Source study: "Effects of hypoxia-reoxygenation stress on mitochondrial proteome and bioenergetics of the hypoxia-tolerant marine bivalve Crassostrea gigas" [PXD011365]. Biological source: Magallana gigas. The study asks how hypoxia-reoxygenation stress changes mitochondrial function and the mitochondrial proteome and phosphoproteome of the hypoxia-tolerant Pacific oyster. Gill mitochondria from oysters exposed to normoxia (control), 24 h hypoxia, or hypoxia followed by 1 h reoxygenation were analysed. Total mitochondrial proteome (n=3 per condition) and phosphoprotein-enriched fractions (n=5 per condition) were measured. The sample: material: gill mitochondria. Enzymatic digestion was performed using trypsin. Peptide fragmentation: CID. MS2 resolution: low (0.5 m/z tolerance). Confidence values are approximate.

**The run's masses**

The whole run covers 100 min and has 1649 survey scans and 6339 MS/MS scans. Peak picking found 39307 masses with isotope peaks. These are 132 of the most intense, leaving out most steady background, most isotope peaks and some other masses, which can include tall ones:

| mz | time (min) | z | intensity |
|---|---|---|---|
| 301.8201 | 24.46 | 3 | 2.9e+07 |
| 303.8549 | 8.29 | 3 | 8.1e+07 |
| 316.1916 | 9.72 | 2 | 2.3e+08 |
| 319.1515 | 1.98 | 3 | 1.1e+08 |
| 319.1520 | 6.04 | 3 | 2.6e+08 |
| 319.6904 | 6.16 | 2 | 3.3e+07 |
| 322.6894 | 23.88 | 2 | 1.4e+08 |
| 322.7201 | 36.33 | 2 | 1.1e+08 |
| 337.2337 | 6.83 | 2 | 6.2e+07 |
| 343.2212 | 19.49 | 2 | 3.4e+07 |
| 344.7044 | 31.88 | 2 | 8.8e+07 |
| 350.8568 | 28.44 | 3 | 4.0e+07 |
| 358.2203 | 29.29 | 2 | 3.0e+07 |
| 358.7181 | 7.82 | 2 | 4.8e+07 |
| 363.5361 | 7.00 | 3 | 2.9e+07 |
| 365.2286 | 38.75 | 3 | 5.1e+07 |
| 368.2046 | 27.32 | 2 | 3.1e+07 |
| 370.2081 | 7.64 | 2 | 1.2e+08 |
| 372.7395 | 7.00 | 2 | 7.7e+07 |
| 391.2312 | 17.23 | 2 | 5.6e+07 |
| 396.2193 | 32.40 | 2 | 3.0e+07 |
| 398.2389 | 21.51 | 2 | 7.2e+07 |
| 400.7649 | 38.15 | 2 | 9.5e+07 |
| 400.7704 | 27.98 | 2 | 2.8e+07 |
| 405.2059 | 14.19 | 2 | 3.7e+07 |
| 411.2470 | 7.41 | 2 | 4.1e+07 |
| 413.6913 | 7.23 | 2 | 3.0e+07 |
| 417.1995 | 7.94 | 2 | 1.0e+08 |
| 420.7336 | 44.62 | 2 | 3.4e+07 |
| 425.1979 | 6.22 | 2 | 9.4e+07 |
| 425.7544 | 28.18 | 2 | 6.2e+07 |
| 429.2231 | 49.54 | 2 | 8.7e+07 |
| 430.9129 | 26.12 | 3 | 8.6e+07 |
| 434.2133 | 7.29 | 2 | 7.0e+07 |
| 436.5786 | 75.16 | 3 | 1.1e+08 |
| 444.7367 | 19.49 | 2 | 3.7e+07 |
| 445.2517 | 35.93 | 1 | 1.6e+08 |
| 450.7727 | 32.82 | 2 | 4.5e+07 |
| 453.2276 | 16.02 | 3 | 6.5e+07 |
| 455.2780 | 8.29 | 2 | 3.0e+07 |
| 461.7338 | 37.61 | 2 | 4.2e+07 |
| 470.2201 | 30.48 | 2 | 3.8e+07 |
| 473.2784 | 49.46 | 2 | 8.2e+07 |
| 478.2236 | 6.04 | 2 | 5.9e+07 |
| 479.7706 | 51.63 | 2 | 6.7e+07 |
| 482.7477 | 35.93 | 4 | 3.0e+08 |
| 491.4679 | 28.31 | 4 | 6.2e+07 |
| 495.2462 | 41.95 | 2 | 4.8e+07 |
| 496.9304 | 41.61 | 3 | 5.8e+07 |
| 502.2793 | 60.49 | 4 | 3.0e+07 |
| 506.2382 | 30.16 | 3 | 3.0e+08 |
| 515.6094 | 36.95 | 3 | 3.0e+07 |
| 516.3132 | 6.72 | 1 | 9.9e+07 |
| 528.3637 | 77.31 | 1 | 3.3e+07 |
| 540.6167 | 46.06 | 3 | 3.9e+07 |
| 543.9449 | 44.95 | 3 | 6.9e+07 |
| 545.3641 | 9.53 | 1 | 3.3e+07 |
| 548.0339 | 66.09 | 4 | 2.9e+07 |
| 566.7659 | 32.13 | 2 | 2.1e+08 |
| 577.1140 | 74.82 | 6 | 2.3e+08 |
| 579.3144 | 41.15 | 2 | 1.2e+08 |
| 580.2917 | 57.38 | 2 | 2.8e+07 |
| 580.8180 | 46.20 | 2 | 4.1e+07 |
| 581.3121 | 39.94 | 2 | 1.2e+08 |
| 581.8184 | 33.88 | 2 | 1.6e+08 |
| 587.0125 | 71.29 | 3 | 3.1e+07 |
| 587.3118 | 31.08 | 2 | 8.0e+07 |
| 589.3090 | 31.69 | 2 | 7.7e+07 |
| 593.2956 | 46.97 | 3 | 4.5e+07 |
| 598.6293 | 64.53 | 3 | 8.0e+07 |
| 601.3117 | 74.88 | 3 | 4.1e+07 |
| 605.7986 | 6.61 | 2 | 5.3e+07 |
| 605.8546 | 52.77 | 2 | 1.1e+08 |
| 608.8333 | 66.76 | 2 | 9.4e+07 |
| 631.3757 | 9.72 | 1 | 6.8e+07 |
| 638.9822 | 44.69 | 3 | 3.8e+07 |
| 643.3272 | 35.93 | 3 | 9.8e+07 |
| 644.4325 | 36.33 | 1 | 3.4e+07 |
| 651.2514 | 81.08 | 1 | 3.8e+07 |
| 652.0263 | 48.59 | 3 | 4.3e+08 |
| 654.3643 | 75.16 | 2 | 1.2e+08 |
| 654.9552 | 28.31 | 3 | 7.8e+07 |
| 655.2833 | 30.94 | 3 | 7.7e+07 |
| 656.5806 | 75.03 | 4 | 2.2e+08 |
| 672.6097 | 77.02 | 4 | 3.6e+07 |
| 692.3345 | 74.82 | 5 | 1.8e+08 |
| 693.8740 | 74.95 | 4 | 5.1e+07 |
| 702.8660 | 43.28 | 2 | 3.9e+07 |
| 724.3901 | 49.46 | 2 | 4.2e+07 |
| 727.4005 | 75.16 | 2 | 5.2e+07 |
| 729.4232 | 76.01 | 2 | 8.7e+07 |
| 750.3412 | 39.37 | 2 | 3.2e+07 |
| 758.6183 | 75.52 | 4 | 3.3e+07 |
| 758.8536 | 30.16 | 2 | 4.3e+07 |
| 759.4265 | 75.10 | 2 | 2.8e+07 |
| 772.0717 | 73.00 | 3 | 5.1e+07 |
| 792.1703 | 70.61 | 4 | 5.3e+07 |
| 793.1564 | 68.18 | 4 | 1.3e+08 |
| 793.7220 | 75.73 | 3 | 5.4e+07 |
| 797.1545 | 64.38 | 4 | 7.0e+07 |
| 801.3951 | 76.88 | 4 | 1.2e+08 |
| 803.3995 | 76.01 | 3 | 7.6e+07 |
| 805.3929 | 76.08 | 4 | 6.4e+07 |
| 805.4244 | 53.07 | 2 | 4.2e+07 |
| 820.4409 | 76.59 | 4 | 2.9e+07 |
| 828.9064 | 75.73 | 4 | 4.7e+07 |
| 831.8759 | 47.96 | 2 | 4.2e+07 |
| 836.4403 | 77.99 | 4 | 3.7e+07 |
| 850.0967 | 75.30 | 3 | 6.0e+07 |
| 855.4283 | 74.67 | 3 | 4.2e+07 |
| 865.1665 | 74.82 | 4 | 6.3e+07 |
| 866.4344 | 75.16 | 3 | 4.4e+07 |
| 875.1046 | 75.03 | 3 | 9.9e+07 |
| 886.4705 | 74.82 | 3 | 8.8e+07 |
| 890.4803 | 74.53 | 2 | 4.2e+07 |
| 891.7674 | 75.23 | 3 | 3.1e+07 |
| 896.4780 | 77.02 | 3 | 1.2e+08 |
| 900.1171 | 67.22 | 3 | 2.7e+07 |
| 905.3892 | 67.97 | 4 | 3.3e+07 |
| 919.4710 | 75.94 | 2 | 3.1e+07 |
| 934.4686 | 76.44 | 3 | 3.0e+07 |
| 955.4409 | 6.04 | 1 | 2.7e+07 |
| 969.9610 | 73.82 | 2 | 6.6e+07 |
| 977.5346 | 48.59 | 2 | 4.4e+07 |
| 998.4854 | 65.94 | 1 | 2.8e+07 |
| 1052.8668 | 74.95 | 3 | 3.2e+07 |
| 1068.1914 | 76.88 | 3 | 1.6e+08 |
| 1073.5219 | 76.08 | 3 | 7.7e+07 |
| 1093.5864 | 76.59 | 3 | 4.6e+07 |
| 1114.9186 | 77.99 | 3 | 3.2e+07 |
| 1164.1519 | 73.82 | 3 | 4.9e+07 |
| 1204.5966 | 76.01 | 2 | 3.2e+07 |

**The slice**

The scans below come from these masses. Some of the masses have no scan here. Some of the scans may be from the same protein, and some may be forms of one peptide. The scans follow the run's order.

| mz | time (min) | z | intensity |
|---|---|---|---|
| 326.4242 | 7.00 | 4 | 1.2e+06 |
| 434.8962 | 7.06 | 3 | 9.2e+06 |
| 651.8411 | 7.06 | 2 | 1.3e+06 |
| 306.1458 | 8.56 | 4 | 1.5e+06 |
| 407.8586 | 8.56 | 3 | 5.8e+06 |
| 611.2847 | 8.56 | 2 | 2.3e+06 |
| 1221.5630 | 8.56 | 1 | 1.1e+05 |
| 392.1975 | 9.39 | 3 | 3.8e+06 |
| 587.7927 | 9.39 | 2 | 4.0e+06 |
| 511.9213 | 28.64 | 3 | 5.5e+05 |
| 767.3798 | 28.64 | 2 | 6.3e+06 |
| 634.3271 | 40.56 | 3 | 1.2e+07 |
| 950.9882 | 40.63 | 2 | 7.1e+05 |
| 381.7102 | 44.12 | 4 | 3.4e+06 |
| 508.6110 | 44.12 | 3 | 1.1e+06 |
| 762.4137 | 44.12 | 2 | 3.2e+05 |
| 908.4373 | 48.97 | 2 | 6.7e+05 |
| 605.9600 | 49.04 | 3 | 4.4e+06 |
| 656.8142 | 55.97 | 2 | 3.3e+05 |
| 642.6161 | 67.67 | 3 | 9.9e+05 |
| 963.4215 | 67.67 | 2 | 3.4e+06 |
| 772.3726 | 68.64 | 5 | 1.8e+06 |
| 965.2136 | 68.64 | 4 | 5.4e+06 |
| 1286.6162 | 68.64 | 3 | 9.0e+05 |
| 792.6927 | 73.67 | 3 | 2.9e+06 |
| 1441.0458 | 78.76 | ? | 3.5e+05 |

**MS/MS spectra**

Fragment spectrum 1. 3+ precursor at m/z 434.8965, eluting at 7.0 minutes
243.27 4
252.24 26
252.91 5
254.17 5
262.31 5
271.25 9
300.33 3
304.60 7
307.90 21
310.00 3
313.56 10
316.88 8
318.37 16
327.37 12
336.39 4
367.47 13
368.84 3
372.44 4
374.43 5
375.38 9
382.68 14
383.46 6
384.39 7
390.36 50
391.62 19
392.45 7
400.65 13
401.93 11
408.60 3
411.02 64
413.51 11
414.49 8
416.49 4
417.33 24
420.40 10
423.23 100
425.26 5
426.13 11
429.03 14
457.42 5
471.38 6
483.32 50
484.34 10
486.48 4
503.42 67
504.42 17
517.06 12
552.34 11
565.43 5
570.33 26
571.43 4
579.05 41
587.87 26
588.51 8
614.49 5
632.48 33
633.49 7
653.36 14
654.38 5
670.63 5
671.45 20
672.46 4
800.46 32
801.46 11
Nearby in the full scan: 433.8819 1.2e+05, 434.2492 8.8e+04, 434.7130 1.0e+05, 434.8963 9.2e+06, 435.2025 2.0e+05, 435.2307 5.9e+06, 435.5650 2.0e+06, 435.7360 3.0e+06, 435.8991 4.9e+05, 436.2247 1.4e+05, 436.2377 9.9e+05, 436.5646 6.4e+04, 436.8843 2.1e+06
Interpreted peaks: 503.42 [y4], 411.02 [y7(2+)], 390.36 [y3], 483.32 [b4], 579.05 [b10(2+)], 632.48 [y5], 800.46 [b7], 252.24 [y4(2+)], 570.33 [b5], 307.90 [y5-18(2+)], 671.45 [b6], 504.42 [y4 13C], 653.36 [b6-18], 429.03 [prec-18(3+)], 367.47 [y6(2+)], 327.37 [b6-18(2+)], 517.06 [y9(2+)], 401.93 [y7-18(2+)], 552.34 [b5-18], 801.46 [b7 13C], 484.34 [b4 13C], 271.25 [b2], 316.88 [y5(2+)], 633.49 [y5 13C], 614.49 [y5-18], 457.42 [b8(2+)], 254.17 [b2-17], 571.43 [b5 13C], 336.39 [b6(2+)], 672.46 [b6 13C], 243.27 [a2]
Candidates, best first:
* NRPDSTELSRK, 99%
Source protein: Uncharacterized protein yfeX (CGI_10018053, K1RBF6, Magallana gigas)

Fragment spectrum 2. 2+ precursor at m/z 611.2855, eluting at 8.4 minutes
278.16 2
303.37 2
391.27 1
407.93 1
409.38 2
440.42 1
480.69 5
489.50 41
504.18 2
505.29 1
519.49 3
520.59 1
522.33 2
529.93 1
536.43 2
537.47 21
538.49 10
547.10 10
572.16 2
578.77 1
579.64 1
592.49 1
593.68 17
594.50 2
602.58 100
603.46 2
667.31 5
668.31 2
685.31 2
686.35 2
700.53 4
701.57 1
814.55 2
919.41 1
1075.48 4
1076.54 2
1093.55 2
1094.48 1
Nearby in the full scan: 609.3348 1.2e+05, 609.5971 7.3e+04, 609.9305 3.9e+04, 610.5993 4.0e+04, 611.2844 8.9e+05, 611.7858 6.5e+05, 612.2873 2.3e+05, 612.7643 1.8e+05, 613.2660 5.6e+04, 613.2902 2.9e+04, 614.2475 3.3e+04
Interpreted peaks: 602.58 [prec-18(2+)], 489.50 [y7(2+)], 537.47 [y4], 547.10 [y8(2+)], 538.49 [y4 13C], 667.31 [b5-18], 700.53 [y5], 1075.48 [b8], 519.49 [y4-18], 685.31 [b5], 504.18 [b4-18], 303.37 [y2], 1076.54 [b8 13C], 522.33 [b4], 520.59 [y4-18 13C], 440.42 [y3], 701.57 [y5 13C]
Candidates, best first:
* EDYNYPHRK, 99%
Source protein: Uncharacterized protein yfeX (CGI_10018053, K1RBF6, Magallana gigas)

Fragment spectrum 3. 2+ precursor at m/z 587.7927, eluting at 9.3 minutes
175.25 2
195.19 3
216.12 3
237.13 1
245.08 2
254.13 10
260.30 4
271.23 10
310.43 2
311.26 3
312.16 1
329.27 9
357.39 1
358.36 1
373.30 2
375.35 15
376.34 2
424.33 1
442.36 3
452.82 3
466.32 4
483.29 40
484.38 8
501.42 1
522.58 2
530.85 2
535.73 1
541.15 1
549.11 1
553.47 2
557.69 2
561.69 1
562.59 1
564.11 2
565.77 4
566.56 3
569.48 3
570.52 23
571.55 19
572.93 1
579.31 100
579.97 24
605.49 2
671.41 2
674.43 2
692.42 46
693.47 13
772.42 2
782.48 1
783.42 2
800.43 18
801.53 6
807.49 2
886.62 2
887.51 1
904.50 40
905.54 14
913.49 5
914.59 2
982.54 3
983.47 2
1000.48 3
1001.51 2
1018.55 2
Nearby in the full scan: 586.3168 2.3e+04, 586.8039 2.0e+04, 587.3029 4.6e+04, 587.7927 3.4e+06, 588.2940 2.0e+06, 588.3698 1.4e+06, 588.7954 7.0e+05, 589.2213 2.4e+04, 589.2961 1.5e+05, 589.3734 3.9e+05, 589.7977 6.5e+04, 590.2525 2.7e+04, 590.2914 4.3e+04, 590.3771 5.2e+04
Compared with scan 1, this peptide measures about 128.10 Da lighter. Shared peaks include scan 1's b2, b4 and b7. Moved by the same mass, divided by the ion's charge: scan 1's y4 to 375.35 (y3 here), y9(2+) to 452.82 (y8(2+) here).
Interpreted peaks: 692.42 [y6], 483.29 [b4], 904.50 [y8], 800.43 [b7], 375.35 [y3], 905.54 [y8 13C], 693.47 [y6 13C], 254.13 [b2-17], 271.23 [b2], 484.38 [b4 13C], 801.53 [b7 13C], 913.49 [b8], 466.32 [b4-17], 1000.48 [b9], 982.54 [b9-18], 452.82 [y8(2+)], 914.59 [b8 13C], 175.25 [y1], 674.43 [y6-18], 1001.51 [b9 13C], 376.34 [y3 13C]
Candidates, best first:
* NRPDSTELSR, 99%
Source protein: Uncharacterized protein yfeX (CGI_10018053, K1RBF6, Magallana gigas)

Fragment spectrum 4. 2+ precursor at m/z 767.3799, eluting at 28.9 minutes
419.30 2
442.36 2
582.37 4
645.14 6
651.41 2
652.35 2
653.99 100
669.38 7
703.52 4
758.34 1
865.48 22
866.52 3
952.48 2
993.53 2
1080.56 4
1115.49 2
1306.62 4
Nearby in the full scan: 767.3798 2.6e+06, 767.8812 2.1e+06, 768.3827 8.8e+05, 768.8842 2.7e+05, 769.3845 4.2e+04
Interpreted peaks: 653.99 [y12(2+)], 865.48 [y8], 669.38 [b7], 1080.56 [y10], 1306.62 [y12], 582.37 [y5], 703.52 [y13(2+)], 866.52 [y8 13C], 652.35 [b7-17], 952.48 [b10], 651.41 [b7-18], 419.30 [y4], 993.53 [y9], 1115.49 [b11]
Candidates, best first:
* AGVPESQPSVYSQGK, 99%
Source protein: Uncharacterized protein yfeX (CGI_10018053, K1RBF6, Magallana gigas)

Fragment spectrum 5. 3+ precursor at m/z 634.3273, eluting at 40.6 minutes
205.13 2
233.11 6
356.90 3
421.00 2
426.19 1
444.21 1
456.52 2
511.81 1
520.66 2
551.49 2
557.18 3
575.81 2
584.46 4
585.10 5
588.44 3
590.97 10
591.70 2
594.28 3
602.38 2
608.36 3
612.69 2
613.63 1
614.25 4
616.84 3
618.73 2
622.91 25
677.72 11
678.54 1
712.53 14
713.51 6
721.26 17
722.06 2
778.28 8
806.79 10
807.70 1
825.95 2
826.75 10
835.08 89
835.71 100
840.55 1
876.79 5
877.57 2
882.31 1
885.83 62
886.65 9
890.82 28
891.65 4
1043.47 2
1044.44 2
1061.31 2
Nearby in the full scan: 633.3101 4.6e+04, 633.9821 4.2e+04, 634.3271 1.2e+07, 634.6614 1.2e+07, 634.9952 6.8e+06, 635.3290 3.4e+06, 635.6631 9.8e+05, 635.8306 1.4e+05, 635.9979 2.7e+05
Interpreted peaks: 835.08 [y15(2+)], 885.83 [y16(2+)], 721.26 [y12(2+)], 712.53 [y6], 677.72 [y11(2+)], 806.79 [y14(2+)], 826.75 [y15-17(2+)], 590.97 [y16(3+)], 778.28 [y13(2+)], 233.11 [b2], 713.51 [y6 13C], 584.46 [y10(2+)], 356.90 [y6(2+)], 557.18 [y15(3+)], 205.13 [a2], 825.95 [y15-18(2+)], 421.00 [y7(2+)], 1061.31 [b10]
Candidates, best first:
* MTGGNSWQQAKPVEIVR, 99%
Source protein: Uncharacterized protein yfeX (CGI_10018053, K1RBF6, Magallana gigas)

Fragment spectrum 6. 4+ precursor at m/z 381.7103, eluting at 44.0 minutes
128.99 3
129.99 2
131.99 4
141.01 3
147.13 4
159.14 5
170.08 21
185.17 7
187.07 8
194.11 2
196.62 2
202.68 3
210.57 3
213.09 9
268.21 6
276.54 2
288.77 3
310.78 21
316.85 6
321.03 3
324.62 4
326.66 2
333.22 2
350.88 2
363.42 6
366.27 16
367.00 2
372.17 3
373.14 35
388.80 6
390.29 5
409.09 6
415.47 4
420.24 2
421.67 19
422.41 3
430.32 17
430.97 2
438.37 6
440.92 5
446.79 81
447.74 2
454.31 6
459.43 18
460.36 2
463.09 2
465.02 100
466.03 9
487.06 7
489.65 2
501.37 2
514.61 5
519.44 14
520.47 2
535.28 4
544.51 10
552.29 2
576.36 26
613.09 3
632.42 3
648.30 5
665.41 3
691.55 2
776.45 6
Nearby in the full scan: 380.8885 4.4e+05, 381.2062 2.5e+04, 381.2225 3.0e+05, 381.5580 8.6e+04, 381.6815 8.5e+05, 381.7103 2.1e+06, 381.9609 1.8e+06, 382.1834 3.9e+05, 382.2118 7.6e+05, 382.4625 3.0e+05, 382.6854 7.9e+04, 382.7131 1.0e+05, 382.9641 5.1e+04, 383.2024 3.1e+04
Interpreted peaks: 446.79 [b7(2+) or y11(3+)], 421.67 [y7-18(2+) or y7-17(2+)], 430.32 [y7(2+)], 366.27 [y6(2+)], 519.44 [y4], 544.51 [y9(2+)], 147.13 [y1], 632.42 [y5], 665.41 [b5], 520.47 [y4 13C], 552.29 [b4]
Candidates, best first:
* WIHDLQVIDKEK, 99%
Source protein: Uncharacterized protein yfeX (CGI_10018053, K1RBF6, Magallana gigas)

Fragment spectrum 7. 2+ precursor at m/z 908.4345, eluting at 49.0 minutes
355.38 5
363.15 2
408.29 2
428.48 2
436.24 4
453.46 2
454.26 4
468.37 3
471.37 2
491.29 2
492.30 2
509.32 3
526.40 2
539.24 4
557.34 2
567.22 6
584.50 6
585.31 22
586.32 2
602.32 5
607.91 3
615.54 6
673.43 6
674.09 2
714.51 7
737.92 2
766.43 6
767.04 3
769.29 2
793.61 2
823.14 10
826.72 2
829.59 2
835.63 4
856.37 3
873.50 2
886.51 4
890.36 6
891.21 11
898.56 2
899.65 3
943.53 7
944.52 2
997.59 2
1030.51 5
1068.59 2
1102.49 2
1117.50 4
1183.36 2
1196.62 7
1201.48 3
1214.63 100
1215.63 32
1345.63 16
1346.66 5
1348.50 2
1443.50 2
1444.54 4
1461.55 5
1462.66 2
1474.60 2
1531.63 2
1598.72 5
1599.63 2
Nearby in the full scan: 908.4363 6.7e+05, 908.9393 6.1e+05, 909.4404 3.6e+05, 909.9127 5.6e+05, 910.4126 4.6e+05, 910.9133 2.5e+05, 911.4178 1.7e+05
Interpreted peaks: 1214.63 [y12], 1215.63 [y12 13C], 585.31 [b6-17], 1345.63 [y13], 823.14 [y16(2+)], 943.53 [y9], 714.51 [y6], 1196.62 [y12-18], 673.43 [y13(2+)], 766.43 [y15(2+)], 1030.51 [y10], 602.32 [b6], 1346.66 [y13 13C], 1598.72 [b16], 1461.55 [b15], 886.51 [y8], 1117.50 [y11], 454.26 [b5-17], 899.65 [prec-18(2+)], 1201.48 [b13], 856.37 [b9-17], 607.91 [y12(2+)], 468.37 [y4], 1102.49 [b12], 873.50 [b9], 586.32 [b6-17 13C], 737.92 [y14(2+)], 1348.50 [b14], 944.52 [y9 13C], 1599.63 [b16 13C], 1462.66 [b15 13C], 769.29 [b8-17]
Candidates, best first:
* GNLGEMPSSGGDVFIHAK, 99%
Source protein: Uncharacterized protein yfeX (CGI_10018053, K1RBF6, Magallana gigas)

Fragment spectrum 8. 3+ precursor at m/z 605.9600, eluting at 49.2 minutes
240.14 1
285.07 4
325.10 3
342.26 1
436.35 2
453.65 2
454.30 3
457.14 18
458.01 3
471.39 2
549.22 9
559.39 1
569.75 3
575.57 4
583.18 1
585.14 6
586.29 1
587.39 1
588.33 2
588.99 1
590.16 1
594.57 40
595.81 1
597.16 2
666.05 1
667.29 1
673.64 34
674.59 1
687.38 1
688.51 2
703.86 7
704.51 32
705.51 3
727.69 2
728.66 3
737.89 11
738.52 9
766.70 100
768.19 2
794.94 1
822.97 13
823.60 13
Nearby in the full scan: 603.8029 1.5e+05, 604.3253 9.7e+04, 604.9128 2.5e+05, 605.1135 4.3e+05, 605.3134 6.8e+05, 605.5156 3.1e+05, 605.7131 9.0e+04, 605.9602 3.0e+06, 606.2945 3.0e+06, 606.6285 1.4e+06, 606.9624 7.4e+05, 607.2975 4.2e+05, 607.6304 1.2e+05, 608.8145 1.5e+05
The same neutral mass as scan 7, in a different charge state and at about the same time. Recurring here: that scan's y13(2+), y14(2+), y15(2+) and y16(2+).
Interpreted peaks: 766.70 [y15(2+)], 673.64 [y13(2+)], 457.14 [b10-18(2+) or b10-17(2+)], 822.97 [y16(2+)], 737.89 [y14(2+)], 549.22 [y16(3+)], 585.14 [b6-17], 285.07 [b3], 454.30 [b5-17], 325.10 [b4-17], 471.39 [b5], 586.29 [b6-17 13C]
Candidates, best first:
* GNLGEMPSSGGDVFIHAK, 90%
Source protein: Uncharacterized protein yfeX (CGI_10018053, K1RBF6, Magallana gigas)

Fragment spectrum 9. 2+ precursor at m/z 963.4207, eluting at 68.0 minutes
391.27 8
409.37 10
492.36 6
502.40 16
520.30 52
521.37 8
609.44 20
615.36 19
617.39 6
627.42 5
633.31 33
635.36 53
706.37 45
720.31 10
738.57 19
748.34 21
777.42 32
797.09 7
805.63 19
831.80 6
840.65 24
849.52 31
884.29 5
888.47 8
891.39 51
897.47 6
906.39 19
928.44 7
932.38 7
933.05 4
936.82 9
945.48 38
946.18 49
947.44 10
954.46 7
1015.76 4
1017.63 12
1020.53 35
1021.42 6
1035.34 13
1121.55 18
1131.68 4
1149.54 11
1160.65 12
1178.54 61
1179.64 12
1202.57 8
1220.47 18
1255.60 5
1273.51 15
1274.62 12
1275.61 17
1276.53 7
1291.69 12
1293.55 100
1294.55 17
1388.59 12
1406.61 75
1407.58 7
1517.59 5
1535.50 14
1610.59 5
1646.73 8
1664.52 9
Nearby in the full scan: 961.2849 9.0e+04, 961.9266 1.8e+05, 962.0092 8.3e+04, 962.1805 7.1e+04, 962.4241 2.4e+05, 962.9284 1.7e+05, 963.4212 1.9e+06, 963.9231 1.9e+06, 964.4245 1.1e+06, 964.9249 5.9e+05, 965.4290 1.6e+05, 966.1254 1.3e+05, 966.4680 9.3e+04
Interpreted peaks: 1293.55 [y12], 1406.61 [y13], 1178.54 [y11], 635.36 [y5], 520.30 [y4 or b5], 891.39 [y8], 706.37 [y6], 1020.53 [y9], 633.31 [b6], 777.42 [y7], 849.52 [y16(2+)], 840.65 [y16-18(2+)], 748.34 [b7], 906.39 [b9], 615.36 [b6-18], 1220.47 [b12], 1121.55 [y10], 1275.61 [y12-18], 1294.55 [y12 13C], 1388.59 [b14-18 or y13-18], 1017.63 [b10-18], 1291.69 [b13], 1179.64 [y11 13C], 1149.54 [b11], 720.31 [a7], 1202.57 [b12-18], 888.47 [b9-18], 1646.73 [b16-18], 391.27 [y3], 797.09 [y15-18(2+)], 954.46 [prec-18(2+)], 1407.58 [y13 13C], 617.39 [y5-18], 1021.42 [y9 13C], 492.36 [a5], 1517.59 [b15-18], 1610.59 [y15], 1131.68 [b11-18]
Candidates, best first:
* DLSGFIDGTENAADEESR, 99%
Source protein: Uncharacterized protein yfeX (CGI_10018053, K1RBF6, Magallana gigas)

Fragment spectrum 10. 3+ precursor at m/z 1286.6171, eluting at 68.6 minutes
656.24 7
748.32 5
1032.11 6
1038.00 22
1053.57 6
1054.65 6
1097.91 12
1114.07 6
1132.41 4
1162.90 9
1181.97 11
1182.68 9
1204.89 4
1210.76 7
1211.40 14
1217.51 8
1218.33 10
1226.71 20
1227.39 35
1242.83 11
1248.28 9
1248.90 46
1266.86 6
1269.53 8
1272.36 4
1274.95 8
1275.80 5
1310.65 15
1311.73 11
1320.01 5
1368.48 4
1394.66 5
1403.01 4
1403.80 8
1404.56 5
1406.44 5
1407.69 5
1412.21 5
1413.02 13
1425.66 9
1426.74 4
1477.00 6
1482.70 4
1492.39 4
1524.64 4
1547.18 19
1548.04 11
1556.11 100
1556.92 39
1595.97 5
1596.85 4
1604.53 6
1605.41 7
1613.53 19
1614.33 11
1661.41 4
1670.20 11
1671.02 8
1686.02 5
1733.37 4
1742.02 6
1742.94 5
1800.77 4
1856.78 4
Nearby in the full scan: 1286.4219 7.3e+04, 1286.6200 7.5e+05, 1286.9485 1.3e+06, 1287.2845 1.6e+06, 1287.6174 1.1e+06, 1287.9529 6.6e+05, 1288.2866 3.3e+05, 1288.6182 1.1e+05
Interpreted peaks: 1556.11 [y29(2+)], 1226.71 [y22(2+)], 1613.53 [y30(2+)], 1547.18 [y29-17(2+) or y29-18(2+)], 1310.65 [y12], 1097.91 [y20(2+)], 1670.20 [y31(2+)], 1181.97 [y33(3+)], 1311.73 [y12 13C], 1162.90 [y32(3+)], 1425.66 [y13], 1248.28 [y35(3+)], 1182.68 [y11], 1742.02 [b33(2+)], 1053.57 [y10], 1477.00 [y27(2+)], 1412.21 [y26(2+)], 1595.97 [y15], 1406.44 [b14], 748.32 [b7], 1596.85 [y15 13C], 1426.74 [y13 13C], 1524.64 [y14]
Candidates, best first:
* DLSGFIDGTENAADEESRQNIAVDKETGGSYVITQK, 90%
Source protein: Uncharacterized protein yfeX (CGI_10018053, K1RBF6, Magallana gigas)

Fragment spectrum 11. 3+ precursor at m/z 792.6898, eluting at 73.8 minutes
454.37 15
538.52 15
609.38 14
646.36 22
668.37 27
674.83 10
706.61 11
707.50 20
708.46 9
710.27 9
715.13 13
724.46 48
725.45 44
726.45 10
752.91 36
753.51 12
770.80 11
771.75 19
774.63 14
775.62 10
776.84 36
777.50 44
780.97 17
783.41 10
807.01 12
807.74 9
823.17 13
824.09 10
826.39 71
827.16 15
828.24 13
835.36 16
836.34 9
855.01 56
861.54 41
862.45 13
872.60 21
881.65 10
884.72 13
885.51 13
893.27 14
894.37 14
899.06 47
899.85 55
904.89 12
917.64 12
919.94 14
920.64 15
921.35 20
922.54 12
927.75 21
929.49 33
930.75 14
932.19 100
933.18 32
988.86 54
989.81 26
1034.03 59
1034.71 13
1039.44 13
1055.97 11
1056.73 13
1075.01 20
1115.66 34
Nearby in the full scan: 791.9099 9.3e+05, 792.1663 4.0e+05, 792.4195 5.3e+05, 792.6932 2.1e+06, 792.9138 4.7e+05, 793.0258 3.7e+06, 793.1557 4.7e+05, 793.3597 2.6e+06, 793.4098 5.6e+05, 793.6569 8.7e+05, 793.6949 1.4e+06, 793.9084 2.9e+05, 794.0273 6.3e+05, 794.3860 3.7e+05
Interpreted peaks: 826.39 [b14(2+)], 1034.03 [b18(2+)], 855.01 [b15(2+)], 724.46 [b12(2+)], 752.91 [b13(2+)], 1115.66 [b19(2+)], 929.49 [y8], 668.37 [y5], 646.36 [b10(2+)], 872.60 [y7], 921.35 [b7], 922.54 [b7 13C], 674.83 [b11(2+)]
Candidates, best first:
* M[Oxidation]RDEEDEIWAGVGFGPNFYK, 99%
Source protein: Uncharacterized protein yfeX (CGI_10018053, K1RBF6, Magallana gigas)

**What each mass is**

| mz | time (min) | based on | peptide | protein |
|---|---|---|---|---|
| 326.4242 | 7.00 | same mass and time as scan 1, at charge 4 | NRPDSTELSRK | Uncharacterized protein yfeX (K1RBF6) |
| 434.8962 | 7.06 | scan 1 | NRPDSTELSRK | Uncharacterized protein yfeX (K1RBF6) |
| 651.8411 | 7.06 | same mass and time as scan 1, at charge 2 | NRPDSTELSRK | Uncharacterized protein yfeX (K1RBF6) |
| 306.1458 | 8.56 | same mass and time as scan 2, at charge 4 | EDYNYPHRK | Uncharacterized protein yfeX (K1RBF6) |
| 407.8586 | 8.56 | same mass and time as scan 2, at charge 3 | EDYNYPHRK | Uncharacterized protein yfeX (K1RBF6) |
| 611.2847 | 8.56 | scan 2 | EDYNYPHRK | Uncharacterized protein yfeX (K1RBF6) |
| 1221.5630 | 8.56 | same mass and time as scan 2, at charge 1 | EDYNYPHRK | Uncharacterized protein yfeX (K1RBF6) |
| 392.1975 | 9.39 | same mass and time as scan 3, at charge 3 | NRPDSTELSR | Uncharacterized protein yfeX (K1RBF6) |
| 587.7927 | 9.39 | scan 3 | NRPDSTELSR | Uncharacterized protein yfeX (K1RBF6) |
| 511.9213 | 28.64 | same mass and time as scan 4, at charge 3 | AGVPESQPSVYSQGK | Uncharacterized protein yfeX (K1RBF6) |
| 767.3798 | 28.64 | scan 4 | AGVPESQPSVYSQGK | Uncharacterized protein yfeX (K1RBF6) |
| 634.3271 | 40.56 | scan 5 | MTGGNSWQQAKPVEIVR | Uncharacterized protein yfeX (K1RBF6) |
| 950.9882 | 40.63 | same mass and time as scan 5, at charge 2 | MTGGNSWQQAKPVEIVR | Uncharacterized protein yfeX (K1RBF6) |
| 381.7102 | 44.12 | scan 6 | WIHDLQVIDKEK | Uncharacterized protein yfeX (K1RBF6) |
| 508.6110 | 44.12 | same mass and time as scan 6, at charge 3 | WIHDLQVIDKEK | Uncharacterized protein yfeX (K1RBF6) |
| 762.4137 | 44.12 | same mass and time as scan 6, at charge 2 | WIHDLQVIDKEK | Uncharacterized protein yfeX (K1RBF6) |
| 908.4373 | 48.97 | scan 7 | GNLGEMPSSGGDVFIHAK | Uncharacterized protein yfeX (K1RBF6) |
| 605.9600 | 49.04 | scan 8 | GNLGEMPSSGGDVFIHAK | Uncharacterized protein yfeX (K1RBF6) |
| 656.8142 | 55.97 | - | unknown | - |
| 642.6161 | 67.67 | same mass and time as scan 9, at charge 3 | DLSGFIDGTENAADEESR | Uncharacterized protein yfeX (K1RBF6) |
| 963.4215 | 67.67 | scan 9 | DLSGFIDGTENAADEESR | Uncharacterized protein yfeX (K1RBF6) |
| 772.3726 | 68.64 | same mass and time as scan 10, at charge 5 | DLSGFIDGTENAADEESRQNIAVDKETGGSYVITQK | Uncharacterized protein yfeX (K1RBF6) |
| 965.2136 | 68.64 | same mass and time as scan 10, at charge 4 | DLSGFIDGTENAADEESRQNIAVDKETGGSYVITQK | Uncharacterized protein yfeX (K1RBF6) |
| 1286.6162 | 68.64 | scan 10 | DLSGFIDGTENAADEESRQNIAVDKETGGSYVITQK | Uncharacterized protein yfeX (K1RBF6) |
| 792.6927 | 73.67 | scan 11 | M[Oxidation]RDEEDEIWAGVGFGPNFYK | Uncharacterized protein yfeX (K1RBF6) |
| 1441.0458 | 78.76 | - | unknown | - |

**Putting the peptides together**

- Scans 1, 2, 3, 4, 5, 6, 7, 8, 9, 10 and 11: 10 peptides of Uncharacterized protein yfeX (CGI_10018053, K1RBF6, Magallana gigas). These scans cover residues 16-30, 68-87, 95-121, 160-207, 218-228 and 269-285 of its 354 residues.